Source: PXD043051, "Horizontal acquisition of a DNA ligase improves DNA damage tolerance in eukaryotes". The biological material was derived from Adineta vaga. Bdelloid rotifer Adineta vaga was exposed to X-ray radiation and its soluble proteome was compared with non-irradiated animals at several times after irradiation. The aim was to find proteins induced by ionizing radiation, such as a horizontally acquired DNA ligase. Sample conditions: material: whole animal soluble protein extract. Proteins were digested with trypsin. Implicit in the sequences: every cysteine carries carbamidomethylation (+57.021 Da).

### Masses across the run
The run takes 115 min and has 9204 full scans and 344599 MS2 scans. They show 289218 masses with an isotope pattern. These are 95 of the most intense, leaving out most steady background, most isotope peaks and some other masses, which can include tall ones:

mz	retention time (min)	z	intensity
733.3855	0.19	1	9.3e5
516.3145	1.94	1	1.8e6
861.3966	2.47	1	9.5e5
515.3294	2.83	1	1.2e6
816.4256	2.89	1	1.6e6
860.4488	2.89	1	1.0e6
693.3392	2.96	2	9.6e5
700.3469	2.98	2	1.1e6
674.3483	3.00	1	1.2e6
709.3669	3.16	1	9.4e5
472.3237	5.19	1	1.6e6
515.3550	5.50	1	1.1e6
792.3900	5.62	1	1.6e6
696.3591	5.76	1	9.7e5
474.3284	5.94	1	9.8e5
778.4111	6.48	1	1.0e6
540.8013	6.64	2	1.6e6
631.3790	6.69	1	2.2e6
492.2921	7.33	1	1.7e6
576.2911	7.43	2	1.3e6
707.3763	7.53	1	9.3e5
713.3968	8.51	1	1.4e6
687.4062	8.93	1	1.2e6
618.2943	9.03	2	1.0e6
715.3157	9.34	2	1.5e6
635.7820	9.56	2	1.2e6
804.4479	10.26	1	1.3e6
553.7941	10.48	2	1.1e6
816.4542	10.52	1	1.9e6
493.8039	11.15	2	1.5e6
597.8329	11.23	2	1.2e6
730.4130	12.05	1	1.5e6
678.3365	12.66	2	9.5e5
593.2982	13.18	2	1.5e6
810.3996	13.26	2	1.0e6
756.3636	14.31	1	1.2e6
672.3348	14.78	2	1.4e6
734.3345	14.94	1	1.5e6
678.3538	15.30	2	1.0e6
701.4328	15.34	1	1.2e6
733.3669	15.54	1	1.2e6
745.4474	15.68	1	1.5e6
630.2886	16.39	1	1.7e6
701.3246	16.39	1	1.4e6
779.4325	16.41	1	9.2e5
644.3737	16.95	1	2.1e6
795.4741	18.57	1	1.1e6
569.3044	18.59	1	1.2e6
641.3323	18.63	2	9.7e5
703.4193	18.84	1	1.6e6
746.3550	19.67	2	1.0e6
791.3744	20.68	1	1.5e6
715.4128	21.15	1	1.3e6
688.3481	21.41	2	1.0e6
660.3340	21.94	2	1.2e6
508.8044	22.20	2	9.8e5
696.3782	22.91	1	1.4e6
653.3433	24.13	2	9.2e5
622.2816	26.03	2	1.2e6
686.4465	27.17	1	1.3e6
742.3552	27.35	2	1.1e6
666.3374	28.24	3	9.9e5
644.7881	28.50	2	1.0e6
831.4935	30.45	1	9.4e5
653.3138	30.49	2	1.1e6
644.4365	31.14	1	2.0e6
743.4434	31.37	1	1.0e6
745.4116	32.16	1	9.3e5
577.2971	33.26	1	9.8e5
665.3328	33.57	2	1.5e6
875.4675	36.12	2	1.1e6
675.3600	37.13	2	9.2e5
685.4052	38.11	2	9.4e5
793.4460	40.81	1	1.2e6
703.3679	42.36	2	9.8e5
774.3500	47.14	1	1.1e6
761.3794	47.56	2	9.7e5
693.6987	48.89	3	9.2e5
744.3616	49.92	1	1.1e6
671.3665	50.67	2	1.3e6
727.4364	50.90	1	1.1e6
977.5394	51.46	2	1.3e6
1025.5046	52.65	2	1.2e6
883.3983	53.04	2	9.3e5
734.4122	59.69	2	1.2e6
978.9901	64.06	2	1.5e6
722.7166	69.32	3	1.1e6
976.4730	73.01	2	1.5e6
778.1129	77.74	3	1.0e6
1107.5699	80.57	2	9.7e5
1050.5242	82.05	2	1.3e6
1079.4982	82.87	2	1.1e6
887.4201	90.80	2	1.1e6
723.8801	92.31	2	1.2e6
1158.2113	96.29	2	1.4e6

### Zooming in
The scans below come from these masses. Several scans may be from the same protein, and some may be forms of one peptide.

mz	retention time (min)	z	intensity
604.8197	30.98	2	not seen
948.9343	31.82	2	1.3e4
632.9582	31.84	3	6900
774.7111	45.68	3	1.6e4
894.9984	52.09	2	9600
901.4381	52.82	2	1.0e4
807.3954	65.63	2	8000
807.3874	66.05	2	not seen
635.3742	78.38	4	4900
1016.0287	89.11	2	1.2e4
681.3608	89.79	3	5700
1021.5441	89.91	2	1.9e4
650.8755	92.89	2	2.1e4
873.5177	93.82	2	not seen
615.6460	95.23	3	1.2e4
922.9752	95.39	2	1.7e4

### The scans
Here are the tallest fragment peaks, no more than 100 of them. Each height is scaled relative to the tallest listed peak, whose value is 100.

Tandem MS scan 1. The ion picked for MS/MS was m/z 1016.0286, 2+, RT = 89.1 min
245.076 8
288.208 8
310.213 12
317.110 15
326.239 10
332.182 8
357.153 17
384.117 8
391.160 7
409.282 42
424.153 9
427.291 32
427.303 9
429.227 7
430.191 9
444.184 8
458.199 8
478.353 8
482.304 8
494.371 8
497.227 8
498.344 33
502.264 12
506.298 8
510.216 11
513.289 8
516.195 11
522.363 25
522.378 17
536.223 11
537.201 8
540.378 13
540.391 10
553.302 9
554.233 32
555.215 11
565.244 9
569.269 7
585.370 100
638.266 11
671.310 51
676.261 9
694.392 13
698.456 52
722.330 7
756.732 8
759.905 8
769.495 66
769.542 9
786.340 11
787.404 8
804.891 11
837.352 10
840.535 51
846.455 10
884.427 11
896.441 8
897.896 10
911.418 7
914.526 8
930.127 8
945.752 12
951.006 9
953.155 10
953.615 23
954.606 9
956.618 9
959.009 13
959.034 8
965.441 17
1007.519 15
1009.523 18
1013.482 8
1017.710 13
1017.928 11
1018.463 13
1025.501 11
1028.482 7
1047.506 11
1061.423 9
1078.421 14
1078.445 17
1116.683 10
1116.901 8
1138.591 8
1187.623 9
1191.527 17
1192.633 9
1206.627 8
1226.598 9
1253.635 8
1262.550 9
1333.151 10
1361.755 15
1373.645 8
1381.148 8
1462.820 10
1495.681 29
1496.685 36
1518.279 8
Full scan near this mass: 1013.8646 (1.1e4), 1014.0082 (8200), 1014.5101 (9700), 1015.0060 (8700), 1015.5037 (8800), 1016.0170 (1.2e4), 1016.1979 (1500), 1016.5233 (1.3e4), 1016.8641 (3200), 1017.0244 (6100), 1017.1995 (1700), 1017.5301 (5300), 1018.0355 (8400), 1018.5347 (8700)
Ion assignments: no ion series assigned
Leading candidate: not identified

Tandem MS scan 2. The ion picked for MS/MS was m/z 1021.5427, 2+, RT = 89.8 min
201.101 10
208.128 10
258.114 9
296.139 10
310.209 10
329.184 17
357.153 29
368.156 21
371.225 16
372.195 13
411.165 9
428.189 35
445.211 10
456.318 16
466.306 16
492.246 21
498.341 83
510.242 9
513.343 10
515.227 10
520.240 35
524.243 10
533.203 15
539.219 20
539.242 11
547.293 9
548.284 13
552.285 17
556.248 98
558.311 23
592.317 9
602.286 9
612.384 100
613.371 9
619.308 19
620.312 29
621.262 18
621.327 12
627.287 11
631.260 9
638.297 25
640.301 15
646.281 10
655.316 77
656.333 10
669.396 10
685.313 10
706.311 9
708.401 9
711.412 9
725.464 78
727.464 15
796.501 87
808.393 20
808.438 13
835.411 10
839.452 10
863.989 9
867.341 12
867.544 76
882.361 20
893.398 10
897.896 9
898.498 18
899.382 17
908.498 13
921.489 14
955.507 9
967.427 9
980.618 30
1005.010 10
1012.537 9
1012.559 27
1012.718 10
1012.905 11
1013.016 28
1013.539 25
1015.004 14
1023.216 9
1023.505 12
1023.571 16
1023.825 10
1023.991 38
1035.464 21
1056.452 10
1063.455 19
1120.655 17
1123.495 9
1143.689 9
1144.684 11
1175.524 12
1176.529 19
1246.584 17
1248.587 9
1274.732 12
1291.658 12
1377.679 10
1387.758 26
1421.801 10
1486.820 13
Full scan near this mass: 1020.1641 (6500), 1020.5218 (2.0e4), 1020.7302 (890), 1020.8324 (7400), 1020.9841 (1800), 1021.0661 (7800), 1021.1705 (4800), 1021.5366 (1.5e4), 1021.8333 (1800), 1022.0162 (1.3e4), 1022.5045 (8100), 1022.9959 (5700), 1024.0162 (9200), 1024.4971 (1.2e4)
Ion assignments: y4+ (498.341); y5+ (612.384); y6+ (725.464); y7+ (796.501); y8+ (867.544); y9+ (980.618); y10+ (1143.689); y12+ (1387.758); y13+ (1486.820); b3+ (357.153); b4+ (428.189); b5+ (556.248); b6+ (655.316); b8+ (899.382); b10+ (1175.524); b11+ (1246.584); y16-H2O++ (898.498); y17-H2O++ (955.507); b4-NH3+ (411.165); b5-NH3+ (539.219); b6-NH3+ (638.297); b8-NH3+ (882.361); a2+ (201.101); parent-H2O++ (1012.537); parent-NH3++ (1013.016); y10+ isotope (1144.684)
Leading candidate: NNQAQVDEYLAALNPLLR
Chance of being right: 0.99

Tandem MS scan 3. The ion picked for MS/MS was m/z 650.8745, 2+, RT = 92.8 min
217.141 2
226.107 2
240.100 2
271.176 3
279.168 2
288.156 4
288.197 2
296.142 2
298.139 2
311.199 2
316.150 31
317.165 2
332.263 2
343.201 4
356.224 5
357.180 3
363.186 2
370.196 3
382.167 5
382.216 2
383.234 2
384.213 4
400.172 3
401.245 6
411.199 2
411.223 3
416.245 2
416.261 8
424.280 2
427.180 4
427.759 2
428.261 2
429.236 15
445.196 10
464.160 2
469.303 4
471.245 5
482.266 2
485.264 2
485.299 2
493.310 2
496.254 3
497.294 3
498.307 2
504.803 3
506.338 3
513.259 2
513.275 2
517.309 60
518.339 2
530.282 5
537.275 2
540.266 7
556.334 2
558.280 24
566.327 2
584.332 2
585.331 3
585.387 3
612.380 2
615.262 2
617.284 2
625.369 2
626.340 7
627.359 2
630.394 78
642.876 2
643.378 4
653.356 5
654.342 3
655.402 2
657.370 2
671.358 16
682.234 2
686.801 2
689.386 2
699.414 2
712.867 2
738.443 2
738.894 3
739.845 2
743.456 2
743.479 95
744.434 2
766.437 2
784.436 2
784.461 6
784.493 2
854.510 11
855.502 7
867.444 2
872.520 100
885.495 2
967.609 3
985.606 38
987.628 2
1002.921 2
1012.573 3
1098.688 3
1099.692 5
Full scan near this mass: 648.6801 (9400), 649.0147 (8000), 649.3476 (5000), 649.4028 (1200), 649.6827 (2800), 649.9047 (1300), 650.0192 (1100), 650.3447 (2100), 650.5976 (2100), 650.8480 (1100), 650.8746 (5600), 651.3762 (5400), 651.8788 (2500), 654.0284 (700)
Ion assignments: y3+ (416.261); y4+ (517.309); y5+ (630.394); y6+ (743.479); y7+ (872.520); y8+ (985.606); y8++ (493.310); y9+ (1098.688); b3+ (316.150); b4+ (429.236); b5+ (558.280); b6+ (671.358); b7+ (784.436); b8+ (885.495); y2-NH3+ (271.176); y5-H2O+ (612.380); y7-H2O+ (854.510); y7-NH3+ (855.502); y7-H2O++ (427.759); b3-H2O+ (298.139); b4-H2O+ (411.223); b5-H2O+ (540.266); b6-H2O+ (653.356); b7-H2O+ (766.437); a3+ (288.156); a5+ (530.282); internal-LLEL (469.303); internal-DLLE (471.245); y7-H2O++ isotope (428.261)
Leading candidate: SDLLELLTQIR
Chance of being right: 0.99

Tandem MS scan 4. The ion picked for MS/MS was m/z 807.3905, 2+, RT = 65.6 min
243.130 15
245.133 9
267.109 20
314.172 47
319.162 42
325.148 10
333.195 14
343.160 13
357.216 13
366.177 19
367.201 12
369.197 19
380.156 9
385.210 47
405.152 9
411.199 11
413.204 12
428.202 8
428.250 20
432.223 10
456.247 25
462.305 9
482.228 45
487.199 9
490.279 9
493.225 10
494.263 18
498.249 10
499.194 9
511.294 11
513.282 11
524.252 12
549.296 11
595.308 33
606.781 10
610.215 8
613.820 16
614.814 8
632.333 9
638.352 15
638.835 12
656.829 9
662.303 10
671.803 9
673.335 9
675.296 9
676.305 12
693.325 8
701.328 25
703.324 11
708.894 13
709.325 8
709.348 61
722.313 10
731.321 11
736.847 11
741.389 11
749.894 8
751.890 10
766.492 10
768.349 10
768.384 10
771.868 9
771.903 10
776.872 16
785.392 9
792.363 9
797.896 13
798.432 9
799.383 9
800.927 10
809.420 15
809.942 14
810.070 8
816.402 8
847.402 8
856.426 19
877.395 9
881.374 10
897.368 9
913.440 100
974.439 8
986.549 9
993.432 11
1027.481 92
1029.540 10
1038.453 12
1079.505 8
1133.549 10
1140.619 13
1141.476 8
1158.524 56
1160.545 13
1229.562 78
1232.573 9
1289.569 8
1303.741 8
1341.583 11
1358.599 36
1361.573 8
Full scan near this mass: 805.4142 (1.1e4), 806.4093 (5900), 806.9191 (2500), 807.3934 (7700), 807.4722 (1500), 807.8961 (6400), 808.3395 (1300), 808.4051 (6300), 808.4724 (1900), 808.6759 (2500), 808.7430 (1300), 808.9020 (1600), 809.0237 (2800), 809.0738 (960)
Ion assignments: y3+ (319.162); y4+ (482.228); y5+ (595.308); y6+ (709.348); y7+ (856.426); y8+ (913.440); y9+ (1027.481); y10+ (1158.524); y11+ (1229.562); y12+ (1358.599); y14++ (771.868); b4+ (385.210); b5+ (456.247); b7+ (701.328); y10-NH3+ (1141.476); y11-NH3++ (606.781); y12-NH3+ (1341.583); b4-H2O+ (367.201); a4+ (357.216); a5+ (428.250); a7+ (673.335); internal-ALE (314.172); internal-GFNL (432.223)
Leading candidate: AALEAMNGFNLYGDK
Chance of being right: 0.99

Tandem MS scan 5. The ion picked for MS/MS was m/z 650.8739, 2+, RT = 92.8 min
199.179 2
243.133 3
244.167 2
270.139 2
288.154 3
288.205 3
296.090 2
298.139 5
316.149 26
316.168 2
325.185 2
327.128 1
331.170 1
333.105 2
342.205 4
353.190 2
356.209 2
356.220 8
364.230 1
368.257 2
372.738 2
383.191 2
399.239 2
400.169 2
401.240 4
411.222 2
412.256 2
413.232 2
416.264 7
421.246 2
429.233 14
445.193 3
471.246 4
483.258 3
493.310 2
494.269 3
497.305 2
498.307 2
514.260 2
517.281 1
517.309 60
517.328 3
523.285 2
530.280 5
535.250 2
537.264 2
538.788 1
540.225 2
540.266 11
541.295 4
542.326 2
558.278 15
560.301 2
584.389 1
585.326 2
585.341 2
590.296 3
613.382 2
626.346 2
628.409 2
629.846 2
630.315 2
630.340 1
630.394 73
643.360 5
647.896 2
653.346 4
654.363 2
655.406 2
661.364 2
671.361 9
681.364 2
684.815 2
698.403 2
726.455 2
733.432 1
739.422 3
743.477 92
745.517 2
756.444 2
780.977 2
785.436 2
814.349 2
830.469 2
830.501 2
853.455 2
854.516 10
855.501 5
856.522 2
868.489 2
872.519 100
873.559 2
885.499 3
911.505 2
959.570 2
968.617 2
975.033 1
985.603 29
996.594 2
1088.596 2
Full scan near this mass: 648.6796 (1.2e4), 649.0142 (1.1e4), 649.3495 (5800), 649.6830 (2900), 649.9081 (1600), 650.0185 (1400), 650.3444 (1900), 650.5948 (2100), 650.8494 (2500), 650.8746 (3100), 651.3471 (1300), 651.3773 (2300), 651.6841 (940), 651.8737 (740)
Same precursor as scan 3 and at about the same time. Shared peaks include that scan's b8+, y3+, y4+, y5+, y6+, y7+, y8+ and y8++.
Ion assignments: y2+ (288.205); y3+ (416.264); y4+ (517.309); y5+ (630.394); y6+ (743.477); y7+ (872.519); y8+ (985.603); y8++ (493.310); b3+ (316.149); b4+ (429.233); b5+ (558.278); b6+ (671.361); b8+ (885.499); y3-NH3+ (399.239); y6-NH3+ (726.455); y7-H2O+ (854.516); y7-NH3+ (855.501); b3-H2O+ (298.139); b4-H2O+ (411.222); b5-H2O+ (540.266); b6-H2O+ (653.346); a3+ (288.154); a4+ (401.240); a5+ (530.280); internal-LE (243.133); internal-DLL (342.205); internal-LLE (356.220); internal-DLLE (471.246)
Leading candidate: SDLLELLTQIR
Chance of being right: 0.99

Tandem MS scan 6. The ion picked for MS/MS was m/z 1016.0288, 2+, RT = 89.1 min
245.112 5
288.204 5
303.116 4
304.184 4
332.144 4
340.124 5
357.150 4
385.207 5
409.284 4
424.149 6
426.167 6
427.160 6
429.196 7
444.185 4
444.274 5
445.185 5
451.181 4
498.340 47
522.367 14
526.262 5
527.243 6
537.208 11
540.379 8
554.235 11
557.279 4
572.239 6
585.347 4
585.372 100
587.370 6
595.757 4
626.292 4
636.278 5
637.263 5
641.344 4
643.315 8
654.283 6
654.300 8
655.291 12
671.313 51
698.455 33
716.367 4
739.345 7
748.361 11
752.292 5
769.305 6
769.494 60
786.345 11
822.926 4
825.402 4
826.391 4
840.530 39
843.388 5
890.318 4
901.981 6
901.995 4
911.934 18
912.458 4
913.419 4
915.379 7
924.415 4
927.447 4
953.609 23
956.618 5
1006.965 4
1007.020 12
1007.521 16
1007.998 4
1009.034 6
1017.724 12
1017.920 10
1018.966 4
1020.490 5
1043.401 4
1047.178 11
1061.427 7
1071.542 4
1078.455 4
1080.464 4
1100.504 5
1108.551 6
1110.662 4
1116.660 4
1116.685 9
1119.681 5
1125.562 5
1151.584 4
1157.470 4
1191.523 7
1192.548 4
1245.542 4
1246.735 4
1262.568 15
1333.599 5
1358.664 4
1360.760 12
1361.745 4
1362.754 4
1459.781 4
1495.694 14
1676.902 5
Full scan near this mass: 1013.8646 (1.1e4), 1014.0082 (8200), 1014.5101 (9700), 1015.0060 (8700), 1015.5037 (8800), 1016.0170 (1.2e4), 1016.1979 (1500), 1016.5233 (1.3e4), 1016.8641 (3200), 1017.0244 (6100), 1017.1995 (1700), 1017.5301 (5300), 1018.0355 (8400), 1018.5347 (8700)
Ion assignments: no ion series assigned
Leading candidate: not identified

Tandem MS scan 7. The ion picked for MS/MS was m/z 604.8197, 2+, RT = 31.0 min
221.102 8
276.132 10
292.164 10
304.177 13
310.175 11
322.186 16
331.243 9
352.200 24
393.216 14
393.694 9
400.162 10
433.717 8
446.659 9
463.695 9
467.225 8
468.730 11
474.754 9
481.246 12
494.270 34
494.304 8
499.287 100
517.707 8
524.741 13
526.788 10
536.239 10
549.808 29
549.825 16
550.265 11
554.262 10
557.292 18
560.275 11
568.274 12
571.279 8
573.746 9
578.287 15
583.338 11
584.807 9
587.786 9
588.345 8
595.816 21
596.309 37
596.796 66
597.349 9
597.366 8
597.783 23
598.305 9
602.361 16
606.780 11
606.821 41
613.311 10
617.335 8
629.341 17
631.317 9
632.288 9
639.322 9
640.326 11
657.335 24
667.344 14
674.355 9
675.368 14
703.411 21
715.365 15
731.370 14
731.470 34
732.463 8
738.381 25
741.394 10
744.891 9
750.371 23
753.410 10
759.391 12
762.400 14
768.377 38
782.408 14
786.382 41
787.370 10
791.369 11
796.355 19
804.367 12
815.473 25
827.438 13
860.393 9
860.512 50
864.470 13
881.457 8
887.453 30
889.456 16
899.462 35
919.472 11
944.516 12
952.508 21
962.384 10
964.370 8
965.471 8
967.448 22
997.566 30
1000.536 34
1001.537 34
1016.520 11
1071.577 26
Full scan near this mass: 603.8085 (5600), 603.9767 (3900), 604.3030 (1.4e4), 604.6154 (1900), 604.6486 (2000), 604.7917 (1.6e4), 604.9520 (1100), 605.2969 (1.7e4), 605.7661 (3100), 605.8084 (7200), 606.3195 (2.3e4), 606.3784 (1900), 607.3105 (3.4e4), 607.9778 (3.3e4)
Ion assignments: y2+ (310.175); y5+ (715.365); y7+ (887.453); y8+ (1000.536); y9+ (1071.577); b3+ (322.186); b5+ (494.270); b6+ (657.335); b7+ (786.382); b7++ (393.694); b8+ (899.462); y2-H2O+ (292.164); b3-H2O+ (304.177); b6-H2O+ (639.322); b7-H2O+ (768.377); b8-H2O+ (881.457); a6+ (629.341); parent-H2O++ (595.816); parent-NH3++ (596.309); y8+ isotope (1001.537)
Leading candidate: HALATYELYK
Chance of being right: 0.99

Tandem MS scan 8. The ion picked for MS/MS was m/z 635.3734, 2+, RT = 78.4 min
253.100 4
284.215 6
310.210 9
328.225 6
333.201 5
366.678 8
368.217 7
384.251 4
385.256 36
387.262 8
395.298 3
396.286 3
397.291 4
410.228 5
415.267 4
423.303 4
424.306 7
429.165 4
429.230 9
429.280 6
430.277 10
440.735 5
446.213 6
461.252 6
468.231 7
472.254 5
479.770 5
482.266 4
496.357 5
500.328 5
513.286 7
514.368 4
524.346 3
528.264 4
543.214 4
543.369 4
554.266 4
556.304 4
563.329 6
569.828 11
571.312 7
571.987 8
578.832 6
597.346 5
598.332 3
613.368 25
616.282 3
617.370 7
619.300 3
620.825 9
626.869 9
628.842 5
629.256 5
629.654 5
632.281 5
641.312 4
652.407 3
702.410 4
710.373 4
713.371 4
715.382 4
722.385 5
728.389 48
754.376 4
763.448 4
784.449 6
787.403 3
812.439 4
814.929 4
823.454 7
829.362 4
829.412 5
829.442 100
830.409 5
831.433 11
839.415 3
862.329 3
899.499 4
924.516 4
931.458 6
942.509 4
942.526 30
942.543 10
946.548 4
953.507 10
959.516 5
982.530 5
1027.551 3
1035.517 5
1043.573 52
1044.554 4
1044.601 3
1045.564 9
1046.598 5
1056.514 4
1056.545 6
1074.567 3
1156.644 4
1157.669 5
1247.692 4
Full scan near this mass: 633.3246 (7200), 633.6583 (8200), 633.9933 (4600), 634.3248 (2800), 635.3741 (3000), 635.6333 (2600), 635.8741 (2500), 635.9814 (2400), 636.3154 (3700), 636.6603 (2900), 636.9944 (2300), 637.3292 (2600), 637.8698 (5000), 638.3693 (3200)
Ion assignments: y3+ (385.256); y5+ (613.368); y6+ (728.389); y7+ (829.442); y8+ (942.526); y9+ (1043.573); y10++ (578.832); b3+ (328.225); y8-H2O+ (924.516); y9-H2O++ (513.286); y10-H2O++ (569.828); b3-H2O+ (310.210); b5-H2O+ (524.346)
Leading candidate: LLTITDLDPIR
Chance of being right: 0.99

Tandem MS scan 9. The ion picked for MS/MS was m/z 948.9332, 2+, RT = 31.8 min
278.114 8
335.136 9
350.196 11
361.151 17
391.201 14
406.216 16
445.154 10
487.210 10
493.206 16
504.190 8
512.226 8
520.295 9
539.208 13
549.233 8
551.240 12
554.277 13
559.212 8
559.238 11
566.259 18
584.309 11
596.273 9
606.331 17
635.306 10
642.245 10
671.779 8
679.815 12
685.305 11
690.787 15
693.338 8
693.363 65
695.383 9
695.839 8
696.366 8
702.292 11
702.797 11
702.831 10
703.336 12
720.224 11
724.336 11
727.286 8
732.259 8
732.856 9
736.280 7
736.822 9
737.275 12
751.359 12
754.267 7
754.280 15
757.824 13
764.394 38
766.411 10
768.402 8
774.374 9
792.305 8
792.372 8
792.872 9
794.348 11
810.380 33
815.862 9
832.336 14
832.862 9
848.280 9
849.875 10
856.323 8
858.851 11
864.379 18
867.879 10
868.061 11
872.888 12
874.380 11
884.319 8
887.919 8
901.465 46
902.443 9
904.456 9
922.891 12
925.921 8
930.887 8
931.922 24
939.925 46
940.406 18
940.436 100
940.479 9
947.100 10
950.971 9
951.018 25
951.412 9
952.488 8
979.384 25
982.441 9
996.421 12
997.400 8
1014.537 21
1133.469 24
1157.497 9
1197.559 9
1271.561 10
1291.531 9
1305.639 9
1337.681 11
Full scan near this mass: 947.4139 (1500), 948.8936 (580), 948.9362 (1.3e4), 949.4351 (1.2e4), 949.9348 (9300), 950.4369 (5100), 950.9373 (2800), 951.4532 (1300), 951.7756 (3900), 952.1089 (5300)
Ion assignments: y4+ (406.216); y6+ (606.331); y7+ (693.363); y8+ (764.394); y9+ (901.465); y10+ (1014.537); y13++ (702.831); y15++ (810.380); b2+ (278.114); b4+ (493.206); b6+ (754.280); b8+ (996.421); b9+ (1133.469); b11+ (1291.531); b3-H2O+ (361.151); b6-H2O+ (736.280); b8-NH3+ (979.384); parent-H2O++ (939.925); parent-NH3++ (940.406); y13++ isotope (703.336)
Leading candidate: YNTNTCELHASSIGMAK
Chance of being right: 0.99

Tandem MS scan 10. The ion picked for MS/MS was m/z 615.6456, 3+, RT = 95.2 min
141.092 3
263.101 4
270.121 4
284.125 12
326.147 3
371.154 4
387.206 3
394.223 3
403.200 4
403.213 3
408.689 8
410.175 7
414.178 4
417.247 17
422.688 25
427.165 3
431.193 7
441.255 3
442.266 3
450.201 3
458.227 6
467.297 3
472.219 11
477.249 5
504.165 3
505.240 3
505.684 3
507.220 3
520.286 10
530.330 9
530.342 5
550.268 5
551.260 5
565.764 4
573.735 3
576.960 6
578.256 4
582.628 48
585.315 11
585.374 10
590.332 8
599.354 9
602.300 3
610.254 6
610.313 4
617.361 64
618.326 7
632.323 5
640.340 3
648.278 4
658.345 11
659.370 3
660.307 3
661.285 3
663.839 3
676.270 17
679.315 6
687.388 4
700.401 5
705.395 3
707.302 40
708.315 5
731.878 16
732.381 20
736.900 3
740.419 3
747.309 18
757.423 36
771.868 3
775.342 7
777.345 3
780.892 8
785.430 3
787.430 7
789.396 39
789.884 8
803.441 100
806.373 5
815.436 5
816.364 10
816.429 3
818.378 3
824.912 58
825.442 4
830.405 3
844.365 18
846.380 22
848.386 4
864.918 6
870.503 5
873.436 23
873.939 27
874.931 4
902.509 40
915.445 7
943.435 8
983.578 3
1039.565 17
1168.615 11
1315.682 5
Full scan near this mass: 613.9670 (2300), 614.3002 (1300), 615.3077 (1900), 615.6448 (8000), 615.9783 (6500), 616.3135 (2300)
Ion assignments: y3+ (417.247); y4+ (530.330); y5+ (617.361); y6+ (803.441); y7+ (902.509); y8+ (1039.565); y8++ (520.286); y9+ (1168.615); y10+ (1315.682); y10++ (658.345); y11++ (731.878); y12++ (789.396); y13++ (824.912); y14++ (873.436); y14+++ (582.628); b7+ (806.373); b8+ (943.435); b8++ (472.219); y5-H2O+ (599.354); y6-H2O+ (785.430); y14-NH3++ (864.918); internal-DF (263.101); internal-PAD (284.125); internal-WSI (387.206); internal-DFF (410.175); internal-FEH (414.178); internal-PADF (431.193); internal-PADFFE (707.302); y11++ isotope (732.381); y14++ isotope (873.939)
Leading candidate: VPADFFEHVWSILER
Chance of being right: 0.99

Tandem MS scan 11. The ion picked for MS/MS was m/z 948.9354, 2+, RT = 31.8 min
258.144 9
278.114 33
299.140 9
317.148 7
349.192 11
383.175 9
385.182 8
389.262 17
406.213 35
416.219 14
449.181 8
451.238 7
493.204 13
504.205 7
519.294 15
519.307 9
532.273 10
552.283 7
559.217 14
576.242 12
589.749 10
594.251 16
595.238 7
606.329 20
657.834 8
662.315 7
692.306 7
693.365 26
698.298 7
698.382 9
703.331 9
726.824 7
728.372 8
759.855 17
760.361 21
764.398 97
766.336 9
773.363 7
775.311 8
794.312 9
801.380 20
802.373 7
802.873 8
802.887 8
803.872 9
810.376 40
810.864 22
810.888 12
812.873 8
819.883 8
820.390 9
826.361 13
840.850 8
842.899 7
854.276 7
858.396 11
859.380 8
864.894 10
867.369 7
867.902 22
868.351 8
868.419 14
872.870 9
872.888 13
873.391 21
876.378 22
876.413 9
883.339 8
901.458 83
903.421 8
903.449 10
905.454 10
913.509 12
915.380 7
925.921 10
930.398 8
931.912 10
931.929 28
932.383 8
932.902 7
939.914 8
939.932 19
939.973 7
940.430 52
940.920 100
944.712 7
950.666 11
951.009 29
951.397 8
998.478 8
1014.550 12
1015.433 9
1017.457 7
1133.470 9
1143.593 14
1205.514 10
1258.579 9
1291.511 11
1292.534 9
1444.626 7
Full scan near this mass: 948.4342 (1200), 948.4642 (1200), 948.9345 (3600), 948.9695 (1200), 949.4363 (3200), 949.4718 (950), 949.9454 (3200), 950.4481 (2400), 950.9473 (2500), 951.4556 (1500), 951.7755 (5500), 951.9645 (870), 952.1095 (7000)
The same precursor as scan 9 and at about the same time. Recurring here: scan 9's b9+, y4+, y6+, y7+, y8+, y9+, y10+ and y15++.
Ion assignments: y3+ (349.192); y4+ (406.213); y5+ (519.294); y6+ (606.329); y7+ (693.365); y8+ (764.398); y9+ (901.458); y9++ (451.238); y10+ (1014.550); y11+ (1143.593); y14++ (759.855); y15++ (810.376); b2+ (278.114); b4+ (493.204); b5+ (594.251); b7+ (883.339); b9+ (1133.470); y15-H2O++ (801.380); y16-H2O++ (858.396); b5-H2O+ (576.242); b14-NH3++ (766.336); b16-NH3++ (867.369); parent-H2O++ (939.932); parent-NH3++ (940.430); internal-SIG (258.144); internal-TNT (317.148); y14++ isotope (760.361)
Leading candidate: YNTNTCELHASSIGMAK
Chance of being right: 0.99

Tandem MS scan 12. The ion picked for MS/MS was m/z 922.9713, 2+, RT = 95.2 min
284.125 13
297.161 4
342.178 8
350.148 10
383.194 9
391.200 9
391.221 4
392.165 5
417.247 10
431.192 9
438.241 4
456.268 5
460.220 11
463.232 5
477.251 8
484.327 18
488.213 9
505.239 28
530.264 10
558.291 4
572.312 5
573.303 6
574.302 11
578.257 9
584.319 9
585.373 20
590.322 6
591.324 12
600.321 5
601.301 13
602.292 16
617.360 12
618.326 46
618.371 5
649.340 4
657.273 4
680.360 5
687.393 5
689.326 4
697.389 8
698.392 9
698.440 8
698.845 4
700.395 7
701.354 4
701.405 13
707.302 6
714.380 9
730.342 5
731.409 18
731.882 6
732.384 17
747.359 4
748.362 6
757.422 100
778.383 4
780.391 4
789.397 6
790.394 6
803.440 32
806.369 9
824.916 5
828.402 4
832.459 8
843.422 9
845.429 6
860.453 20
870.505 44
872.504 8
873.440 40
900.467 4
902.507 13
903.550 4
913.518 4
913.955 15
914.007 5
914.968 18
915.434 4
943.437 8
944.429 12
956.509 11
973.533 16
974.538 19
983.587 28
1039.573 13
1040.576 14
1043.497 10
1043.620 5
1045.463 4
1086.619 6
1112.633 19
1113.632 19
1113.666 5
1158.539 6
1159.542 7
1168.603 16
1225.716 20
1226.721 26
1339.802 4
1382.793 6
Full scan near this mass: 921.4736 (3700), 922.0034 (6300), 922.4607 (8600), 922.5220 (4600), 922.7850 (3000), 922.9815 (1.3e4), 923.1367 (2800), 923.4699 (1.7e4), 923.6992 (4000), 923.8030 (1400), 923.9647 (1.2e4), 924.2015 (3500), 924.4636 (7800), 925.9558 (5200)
Same neutral mass as scan 10, at another charge and at about the same time. Recurring here: scan 10's y6+, y7+, y8+, y9+, y11++, y12++, y13++ and y14++.
Ion assignments: y3+ (417.247); y5+ (617.360); y6+ (803.440); y7+ (902.507); y8+ (1039.573); y9+ (1168.603); y11++ (731.882); y12++ (789.397); y13++ (824.916); y14++ (873.440); b4+ (383.194); b5+ (530.264); b7+ (806.369); b8+ (943.437); y10-H2O++ (649.340); y12-H2O++ (780.391); a7+ (778.383); a8+ (915.434); parent-H2O++ (913.955); y8+ isotope (1040.576)
Leading candidate: VPADFFEHVWSILER
Chance of being right: 0.99

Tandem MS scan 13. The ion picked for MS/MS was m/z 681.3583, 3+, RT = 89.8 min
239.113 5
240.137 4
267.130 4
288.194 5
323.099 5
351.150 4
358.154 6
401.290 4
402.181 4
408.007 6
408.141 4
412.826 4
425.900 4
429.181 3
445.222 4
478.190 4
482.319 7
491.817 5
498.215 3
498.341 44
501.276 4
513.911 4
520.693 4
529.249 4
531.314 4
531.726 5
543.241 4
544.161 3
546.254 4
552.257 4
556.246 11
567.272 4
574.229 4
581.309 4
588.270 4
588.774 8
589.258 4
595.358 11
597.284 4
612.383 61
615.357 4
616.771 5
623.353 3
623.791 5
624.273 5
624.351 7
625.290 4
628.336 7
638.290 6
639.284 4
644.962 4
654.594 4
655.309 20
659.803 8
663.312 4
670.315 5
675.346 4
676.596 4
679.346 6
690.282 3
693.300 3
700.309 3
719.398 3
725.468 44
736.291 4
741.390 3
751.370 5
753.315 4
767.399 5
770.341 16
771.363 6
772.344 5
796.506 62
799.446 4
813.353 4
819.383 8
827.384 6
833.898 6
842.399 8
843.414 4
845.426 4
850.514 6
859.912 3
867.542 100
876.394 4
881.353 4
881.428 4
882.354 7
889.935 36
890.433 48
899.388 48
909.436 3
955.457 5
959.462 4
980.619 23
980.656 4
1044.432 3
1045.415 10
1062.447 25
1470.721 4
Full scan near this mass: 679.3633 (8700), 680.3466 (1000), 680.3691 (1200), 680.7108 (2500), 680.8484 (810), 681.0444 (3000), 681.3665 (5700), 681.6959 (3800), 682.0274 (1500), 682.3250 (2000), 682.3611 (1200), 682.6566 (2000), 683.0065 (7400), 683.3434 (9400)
Same neutral mass as scan 2, at another charge and at about the same time. The peaks in common include scan 2's b6+, b8+, y4+, y5+, y6+, y7+, y8+ and y9+.
Ion assignments: y3+ (401.290); y4+ (498.341); y5+ (612.383); y6+ (725.468); y7+ (796.506); y8+ (867.542); y9+ (980.619); b5+ (556.246); b6+ (655.309); b7+ (770.341); b8+ (899.388); b9+ (1062.447); y5-NH3+ (595.358); y8-NH3+ (850.514); y14-NH3++ (799.446); b6-NH3+ (638.290); b7-NH3+ (753.315); b8-NH3+ (882.354); b9-H2O+ (1044.432); b9-NH3+ (1045.415); internal-DEY (408.141)
Leading candidate: NNQAQVDEYLAALNPLLR
Chance of being right: 0.99

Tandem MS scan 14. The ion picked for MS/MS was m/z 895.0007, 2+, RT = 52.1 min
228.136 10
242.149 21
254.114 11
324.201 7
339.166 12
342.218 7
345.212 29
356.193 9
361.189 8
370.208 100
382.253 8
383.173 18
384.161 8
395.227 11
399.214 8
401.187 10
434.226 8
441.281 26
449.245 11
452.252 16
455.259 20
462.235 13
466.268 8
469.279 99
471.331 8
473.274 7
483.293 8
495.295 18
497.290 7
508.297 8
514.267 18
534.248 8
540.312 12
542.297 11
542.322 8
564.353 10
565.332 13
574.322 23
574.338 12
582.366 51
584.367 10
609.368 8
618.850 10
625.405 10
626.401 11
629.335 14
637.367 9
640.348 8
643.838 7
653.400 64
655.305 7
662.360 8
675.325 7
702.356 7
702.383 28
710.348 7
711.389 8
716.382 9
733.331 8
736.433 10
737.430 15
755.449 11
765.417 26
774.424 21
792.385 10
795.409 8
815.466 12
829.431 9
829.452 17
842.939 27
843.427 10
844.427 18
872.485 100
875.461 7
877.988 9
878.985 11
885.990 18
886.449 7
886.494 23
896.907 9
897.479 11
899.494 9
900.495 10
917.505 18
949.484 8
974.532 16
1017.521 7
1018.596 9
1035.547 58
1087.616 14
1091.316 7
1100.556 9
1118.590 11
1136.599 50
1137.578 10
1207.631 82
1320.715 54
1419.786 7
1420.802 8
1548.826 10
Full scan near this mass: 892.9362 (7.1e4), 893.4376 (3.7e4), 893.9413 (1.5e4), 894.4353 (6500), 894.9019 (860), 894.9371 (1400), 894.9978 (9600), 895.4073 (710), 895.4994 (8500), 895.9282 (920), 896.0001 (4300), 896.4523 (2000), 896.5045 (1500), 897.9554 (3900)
Ion assignments: y3+ (345.212); y4+ (473.274); y5+ (574.322); y6+ (702.383); y7+ (815.466); y8+ (872.485); y9+ (1035.547); y10+ (1136.599); y11+ (1207.631); y12+ (1320.715); y13+ (1419.786); y14++ (774.424); b2+ (242.149); b3+ (370.208); b4+ (469.279); b5+ (582.366); b6+ (653.400); b8+ (917.505); b9+ (974.532); b10+ (1087.616); y4-H2O+ (455.259); y10-H2O+ (1118.590); y14-H2O++ (765.417); y15-H2O++ (829.452); b4-NH3+ (452.252); b5-H2O+ (564.353); b5-NH3+ (565.332); b7-H2O+ (736.433); b7-NH3+ (737.430); b8-H2O+ (899.494); b8-NH3+ (900.495); a3+ (342.218); a4+ (441.281); a6+ (625.405); parent-H2O++ (885.990); parent-NH3++ (886.494); internal-QV (228.136); internal-QQV (356.193); internal-YGIQ (462.235)
Leading candidate: LQQVLATYGIQTQTPK
Chance of being right: 0.99

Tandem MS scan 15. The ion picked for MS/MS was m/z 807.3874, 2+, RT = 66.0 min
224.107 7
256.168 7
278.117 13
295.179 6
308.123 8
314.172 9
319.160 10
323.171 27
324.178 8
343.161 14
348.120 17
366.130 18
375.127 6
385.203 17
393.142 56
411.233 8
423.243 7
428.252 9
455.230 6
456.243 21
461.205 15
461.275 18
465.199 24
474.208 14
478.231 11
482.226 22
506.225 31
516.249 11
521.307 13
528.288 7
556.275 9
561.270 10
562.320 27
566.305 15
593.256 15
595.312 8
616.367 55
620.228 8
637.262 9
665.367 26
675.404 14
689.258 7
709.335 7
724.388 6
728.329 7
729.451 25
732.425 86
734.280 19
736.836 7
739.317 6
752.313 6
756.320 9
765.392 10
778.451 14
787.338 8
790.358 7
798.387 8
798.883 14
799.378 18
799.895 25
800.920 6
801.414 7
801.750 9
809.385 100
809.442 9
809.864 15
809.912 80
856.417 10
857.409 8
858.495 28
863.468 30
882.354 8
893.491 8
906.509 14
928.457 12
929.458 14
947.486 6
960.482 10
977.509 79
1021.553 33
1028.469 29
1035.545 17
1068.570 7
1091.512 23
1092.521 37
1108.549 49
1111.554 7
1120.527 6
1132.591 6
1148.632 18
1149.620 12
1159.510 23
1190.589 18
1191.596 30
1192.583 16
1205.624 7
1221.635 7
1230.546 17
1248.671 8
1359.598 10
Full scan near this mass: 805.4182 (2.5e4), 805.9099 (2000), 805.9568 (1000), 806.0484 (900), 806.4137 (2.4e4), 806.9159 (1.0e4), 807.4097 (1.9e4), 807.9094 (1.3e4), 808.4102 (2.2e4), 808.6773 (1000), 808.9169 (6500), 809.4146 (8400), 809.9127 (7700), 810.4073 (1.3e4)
The same precursor as scan 4 and at about the same time. Recurring here: that scan's b4+, b5+, y3+, y4+, y5+ and y7+.
Ion assignments: y3+ (319.160); y4+ (482.226); y5+ (595.312); y7+ (856.417); b3+ (256.168); b4+ (385.203); b5+ (456.243); y4-NH3+ (465.199); a5+ (428.252); parent-H2O++ (798.387); parent-NH3++ (798.883); parent-NH3++ isotope (799.378)
Leading candidate: AALEAMNGFNLYGDK
Chance of being right: 0.90

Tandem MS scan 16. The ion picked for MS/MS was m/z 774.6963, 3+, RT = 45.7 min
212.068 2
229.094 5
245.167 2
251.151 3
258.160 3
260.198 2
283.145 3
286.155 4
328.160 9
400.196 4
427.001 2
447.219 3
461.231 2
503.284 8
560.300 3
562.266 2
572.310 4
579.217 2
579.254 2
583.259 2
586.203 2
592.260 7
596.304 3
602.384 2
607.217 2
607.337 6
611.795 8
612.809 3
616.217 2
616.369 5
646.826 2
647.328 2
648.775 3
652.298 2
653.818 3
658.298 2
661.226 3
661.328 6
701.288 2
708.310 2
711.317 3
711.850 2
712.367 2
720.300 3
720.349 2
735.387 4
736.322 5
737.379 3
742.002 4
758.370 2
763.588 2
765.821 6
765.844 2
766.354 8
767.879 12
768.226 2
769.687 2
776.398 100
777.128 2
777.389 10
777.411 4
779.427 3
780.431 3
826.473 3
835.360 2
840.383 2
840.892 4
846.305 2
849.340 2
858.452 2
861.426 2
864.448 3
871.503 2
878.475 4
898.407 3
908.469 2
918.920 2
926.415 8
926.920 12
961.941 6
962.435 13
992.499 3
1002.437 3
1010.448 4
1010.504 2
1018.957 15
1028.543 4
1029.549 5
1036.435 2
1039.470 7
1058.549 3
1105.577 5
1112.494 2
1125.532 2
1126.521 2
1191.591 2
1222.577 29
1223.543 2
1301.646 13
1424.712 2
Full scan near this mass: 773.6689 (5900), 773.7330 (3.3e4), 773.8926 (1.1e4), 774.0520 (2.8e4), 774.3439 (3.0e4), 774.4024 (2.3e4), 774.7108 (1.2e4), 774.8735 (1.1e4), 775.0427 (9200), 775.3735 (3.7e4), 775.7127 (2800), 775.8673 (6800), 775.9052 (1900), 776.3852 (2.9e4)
Ion assignments: y2+ (260.198); y5+ (602.384); y7+ (826.473); y9+ (1028.543); y10+ (1191.591); y10++ (596.304); y11++ (646.826); y14++ (840.383); y16++ (926.415); y17++ (961.941); y18++ (1018.957); b2+ (286.155); b3+ (400.196); y18-NH3++ (1010.448); a2+ (258.160); y11++ isotope (647.328); y14++ isotope (840.892); y16++ isotope (926.920); y17++ isotope (962.435); y9+ isotope (1029.549)
Leading candidate: VWNAGDEEETYSDSHTQILK
Chance of being right: 0.90

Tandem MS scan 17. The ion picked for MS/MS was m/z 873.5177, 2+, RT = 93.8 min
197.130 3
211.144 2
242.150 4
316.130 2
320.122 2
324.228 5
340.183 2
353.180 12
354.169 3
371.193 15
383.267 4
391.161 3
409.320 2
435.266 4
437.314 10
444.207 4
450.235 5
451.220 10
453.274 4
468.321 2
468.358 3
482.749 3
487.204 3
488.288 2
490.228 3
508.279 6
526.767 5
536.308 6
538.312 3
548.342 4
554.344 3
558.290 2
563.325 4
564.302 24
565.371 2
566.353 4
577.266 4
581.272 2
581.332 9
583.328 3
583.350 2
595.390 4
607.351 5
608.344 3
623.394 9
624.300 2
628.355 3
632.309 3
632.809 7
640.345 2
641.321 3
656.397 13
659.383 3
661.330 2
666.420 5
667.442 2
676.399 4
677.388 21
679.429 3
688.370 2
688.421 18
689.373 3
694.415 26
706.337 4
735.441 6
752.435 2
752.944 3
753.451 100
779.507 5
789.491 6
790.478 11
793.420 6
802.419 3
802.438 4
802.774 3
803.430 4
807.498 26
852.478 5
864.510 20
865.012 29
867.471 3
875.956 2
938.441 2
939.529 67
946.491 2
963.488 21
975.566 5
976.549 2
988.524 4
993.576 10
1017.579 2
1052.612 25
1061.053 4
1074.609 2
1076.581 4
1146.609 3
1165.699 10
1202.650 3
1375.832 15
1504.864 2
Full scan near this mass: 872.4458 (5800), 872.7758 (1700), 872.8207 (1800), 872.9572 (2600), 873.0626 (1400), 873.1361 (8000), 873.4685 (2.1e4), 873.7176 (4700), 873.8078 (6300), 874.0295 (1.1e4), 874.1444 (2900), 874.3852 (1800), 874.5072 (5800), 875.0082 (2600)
Ion assignments: y6+ (656.397); y7+ (753.451); y8+ (939.529); y9+ (1052.612); y10+ (1165.699); y10++ (583.350); y12+ (1375.832); y12++ (688.421); y13+ (1504.864); y13++ (752.944); b2+ (242.150); b3+ (371.193); b5+ (581.332); b6+ (694.415); b7+ (807.498); b8+ (993.576); y7-H2O+ (735.441); b3-H2O+ (353.180); b3-NH3+ (354.169); b4-H2O+ (450.235); b4-NH3+ (451.220); b5-H2O+ (563.325); b5-NH3+ (564.302); b6-H2O+ (676.399); b6-NH3+ (677.388); b7-H2O+ (789.491); b7-NH3+ (790.478); b8-H2O+ (975.566); b8-NH3+ (976.549); a6+ (666.420); a7+ (779.507); parent-H2O++ (864.510); internal-PI (211.144); internal-PIL (324.228); internal-PILI (437.314); internal-IEPI (453.274); internal-PPAEL (508.279); internal-PILIW (623.394); parent-H2O++ isotope (865.012)
Leading candidate: QIEPILIWPPAELVK
Chance of being right: 0.80
Other possibilities: QIEPLLIWPPAELVK [0.20]

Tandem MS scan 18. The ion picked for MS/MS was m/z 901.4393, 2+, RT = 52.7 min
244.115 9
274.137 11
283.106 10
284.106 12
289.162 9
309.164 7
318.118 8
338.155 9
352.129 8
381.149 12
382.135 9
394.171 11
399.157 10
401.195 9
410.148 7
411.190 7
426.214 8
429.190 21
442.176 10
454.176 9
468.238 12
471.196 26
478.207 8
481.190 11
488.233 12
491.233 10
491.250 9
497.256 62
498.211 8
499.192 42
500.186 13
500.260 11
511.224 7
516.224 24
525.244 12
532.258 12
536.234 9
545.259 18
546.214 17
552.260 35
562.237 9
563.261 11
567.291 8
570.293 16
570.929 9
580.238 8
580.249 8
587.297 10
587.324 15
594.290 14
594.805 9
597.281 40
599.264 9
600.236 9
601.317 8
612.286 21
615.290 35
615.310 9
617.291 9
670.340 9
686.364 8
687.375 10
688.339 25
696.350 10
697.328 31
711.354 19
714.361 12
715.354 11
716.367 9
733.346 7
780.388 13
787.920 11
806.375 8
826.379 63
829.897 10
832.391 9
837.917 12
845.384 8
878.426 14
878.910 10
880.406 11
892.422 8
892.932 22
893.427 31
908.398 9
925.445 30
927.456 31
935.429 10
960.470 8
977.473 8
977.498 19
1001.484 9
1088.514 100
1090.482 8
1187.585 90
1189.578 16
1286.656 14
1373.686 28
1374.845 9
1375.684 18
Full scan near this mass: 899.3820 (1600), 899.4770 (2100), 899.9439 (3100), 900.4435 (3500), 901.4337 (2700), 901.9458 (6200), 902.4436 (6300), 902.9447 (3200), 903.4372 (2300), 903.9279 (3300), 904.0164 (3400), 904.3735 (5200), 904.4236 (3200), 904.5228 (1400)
Ion assignments: y2+ (289.162); y3+ (426.214); y4+ (497.256); y5+ (612.286); y6+ (711.354); y7+ (826.379); y8+ (925.445); y9+ (1088.514); y10+ (1187.585); y10++ (594.290); y11+ (1286.656); y12+ (1373.686); y13++ (780.388); b4+ (429.190); b5+ (516.224); b6+ (615.290); b7+ (714.361); b5-H2O+ (498.211); b5-NH3+ (499.192); b6-H2O+ (597.281); b7-H2O+ (696.350); b7-NH3+ (697.328); a4+ (401.195); a6+ (587.297); a7+ (686.364); parent-H2O++ (892.422); parent-NH3++ (892.932); parent-NH3++ isotope (893.427)
Leading candidate: GANWSVVYVDVDAHNR
Chance of being right: 0.99

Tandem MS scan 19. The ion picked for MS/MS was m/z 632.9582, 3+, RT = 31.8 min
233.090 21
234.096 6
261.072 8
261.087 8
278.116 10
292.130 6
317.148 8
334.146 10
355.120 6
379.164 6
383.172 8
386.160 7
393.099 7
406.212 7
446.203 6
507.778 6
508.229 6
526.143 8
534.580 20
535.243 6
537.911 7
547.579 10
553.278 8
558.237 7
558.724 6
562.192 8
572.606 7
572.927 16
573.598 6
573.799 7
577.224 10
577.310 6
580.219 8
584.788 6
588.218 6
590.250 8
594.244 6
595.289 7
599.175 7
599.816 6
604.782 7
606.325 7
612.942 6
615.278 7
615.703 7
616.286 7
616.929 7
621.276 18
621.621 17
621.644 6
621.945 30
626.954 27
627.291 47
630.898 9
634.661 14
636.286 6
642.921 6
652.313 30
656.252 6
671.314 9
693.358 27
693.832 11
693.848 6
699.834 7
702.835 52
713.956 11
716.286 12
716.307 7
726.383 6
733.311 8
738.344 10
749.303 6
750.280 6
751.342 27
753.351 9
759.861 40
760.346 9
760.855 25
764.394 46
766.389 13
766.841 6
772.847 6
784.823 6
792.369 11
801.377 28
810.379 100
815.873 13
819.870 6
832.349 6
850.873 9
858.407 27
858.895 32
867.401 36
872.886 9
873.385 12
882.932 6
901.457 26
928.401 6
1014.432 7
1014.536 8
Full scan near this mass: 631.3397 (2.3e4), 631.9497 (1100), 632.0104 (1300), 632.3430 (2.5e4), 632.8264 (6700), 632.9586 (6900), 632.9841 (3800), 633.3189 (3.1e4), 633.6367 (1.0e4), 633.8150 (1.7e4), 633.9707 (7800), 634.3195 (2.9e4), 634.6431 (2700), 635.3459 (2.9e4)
The same neutral mass as scan 9, in a different charge state and at about the same time. Recurring here: that scan's y4+, y6+, y7+, y8+, y9+, y10+, y13++ and y15++.
Ion assignments: y4+ (406.212); y6+ (606.325); y7+ (693.358); y8+ (764.394); y9+ (901.457); y10+ (1014.536); y10++ (507.778); y12++ (652.313); y13++ (702.835); y14++ (759.861); y15++ (810.379); y16++ (867.401); b2+ (278.116); b3+ (379.164); b5+ (594.244); y13-H2O++ (693.832); y14-NH3++ (751.342); y15-H2O++ (801.377); y16-H2O++ (858.407); y16-NH3++ (858.895); b2-NH3+ (261.087); b5-NH3+ (577.224); b9-H2O++ (558.237); b9-NH3++ (558.724); parent-H2O+++ (626.954); parent-NH3+++ (627.291); internal-TNT (317.148)
Leading candidate: YNTNTCELHASSIGMAK
Chance of being right: 0.99

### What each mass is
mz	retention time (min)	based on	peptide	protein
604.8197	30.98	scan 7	HALATYELYK	Phosphorylase b kinase regulatory subunit (A0A815QT55)
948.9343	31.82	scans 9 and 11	YNTNTCELHASSIGMAK	Phosphorylase b kinase regulatory subunit (A0A815QT55)
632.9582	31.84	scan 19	YNTNTCELHASSIGMAK	Phosphorylase b kinase regulatory subunit (A0A815QT55)
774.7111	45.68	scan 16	VWNAGDEEETYSDSHTQILK	Phosphorylase b kinase regulatory subunit (A0A815QT55)
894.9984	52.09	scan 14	LQQVLATYGIQTQTPK	Phosphorylase b kinase regulatory subunit (A0A815QT55)
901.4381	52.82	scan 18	GANWSVVYVDVDAHNR	Phosphorylase b kinase regulatory subunit (A0A815QT55)
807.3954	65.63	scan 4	AALEAMNGFNLYGDK	Phosphorylase b kinase regulatory subunit (A0A815QT55)
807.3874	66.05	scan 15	AALEAMNGFNLYGDK	Phosphorylase b kinase regulatory subunit (A0A815QT55)
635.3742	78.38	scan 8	LLTITDLDPIR	Phosphorylase b kinase regulatory subunit (A0A815QT55)
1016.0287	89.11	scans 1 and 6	unknown	-
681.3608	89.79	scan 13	NNQAQVDEYLAALNPLLR	Phosphorylase b kinase regulatory subunit (A0A815QT55)
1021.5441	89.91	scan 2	NNQAQVDEYLAALNPLLR	Phosphorylase b kinase regulatory subunit (A0A815QT55)
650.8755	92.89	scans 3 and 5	SDLLELLTQIR	Phosphorylase b kinase regulatory subunit (A0A815QT55)
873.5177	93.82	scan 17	QIEPILIWPPAELVK (I or L uncertain)	Phosphorylase b kinase regulatory subunit (A0A815QT55)
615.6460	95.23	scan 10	VPADFFEHVWSILER	Phosphorylase b kinase regulatory subunit (A0A815QT55)
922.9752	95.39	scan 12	VPADFFEHVWSILER	Phosphorylase b kinase regulatory subunit (A0A815QT55)

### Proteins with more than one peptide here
- Scans 2, 3, 4, 5, 7, 8, 9, 10, 11, 12, 13, 14, 15, 16, 17, 18 and 19: 11 peptides of Phosphorylase b kinase regulatory subunit (XAT740_LOCUS37775, A0A815QT55, Adineta ricciae). These scans cover residues 46-65, 245-292, 398-415, 514-524, 598-628, 724-734, 839-848 and 1050-1064 of its 1209 residues.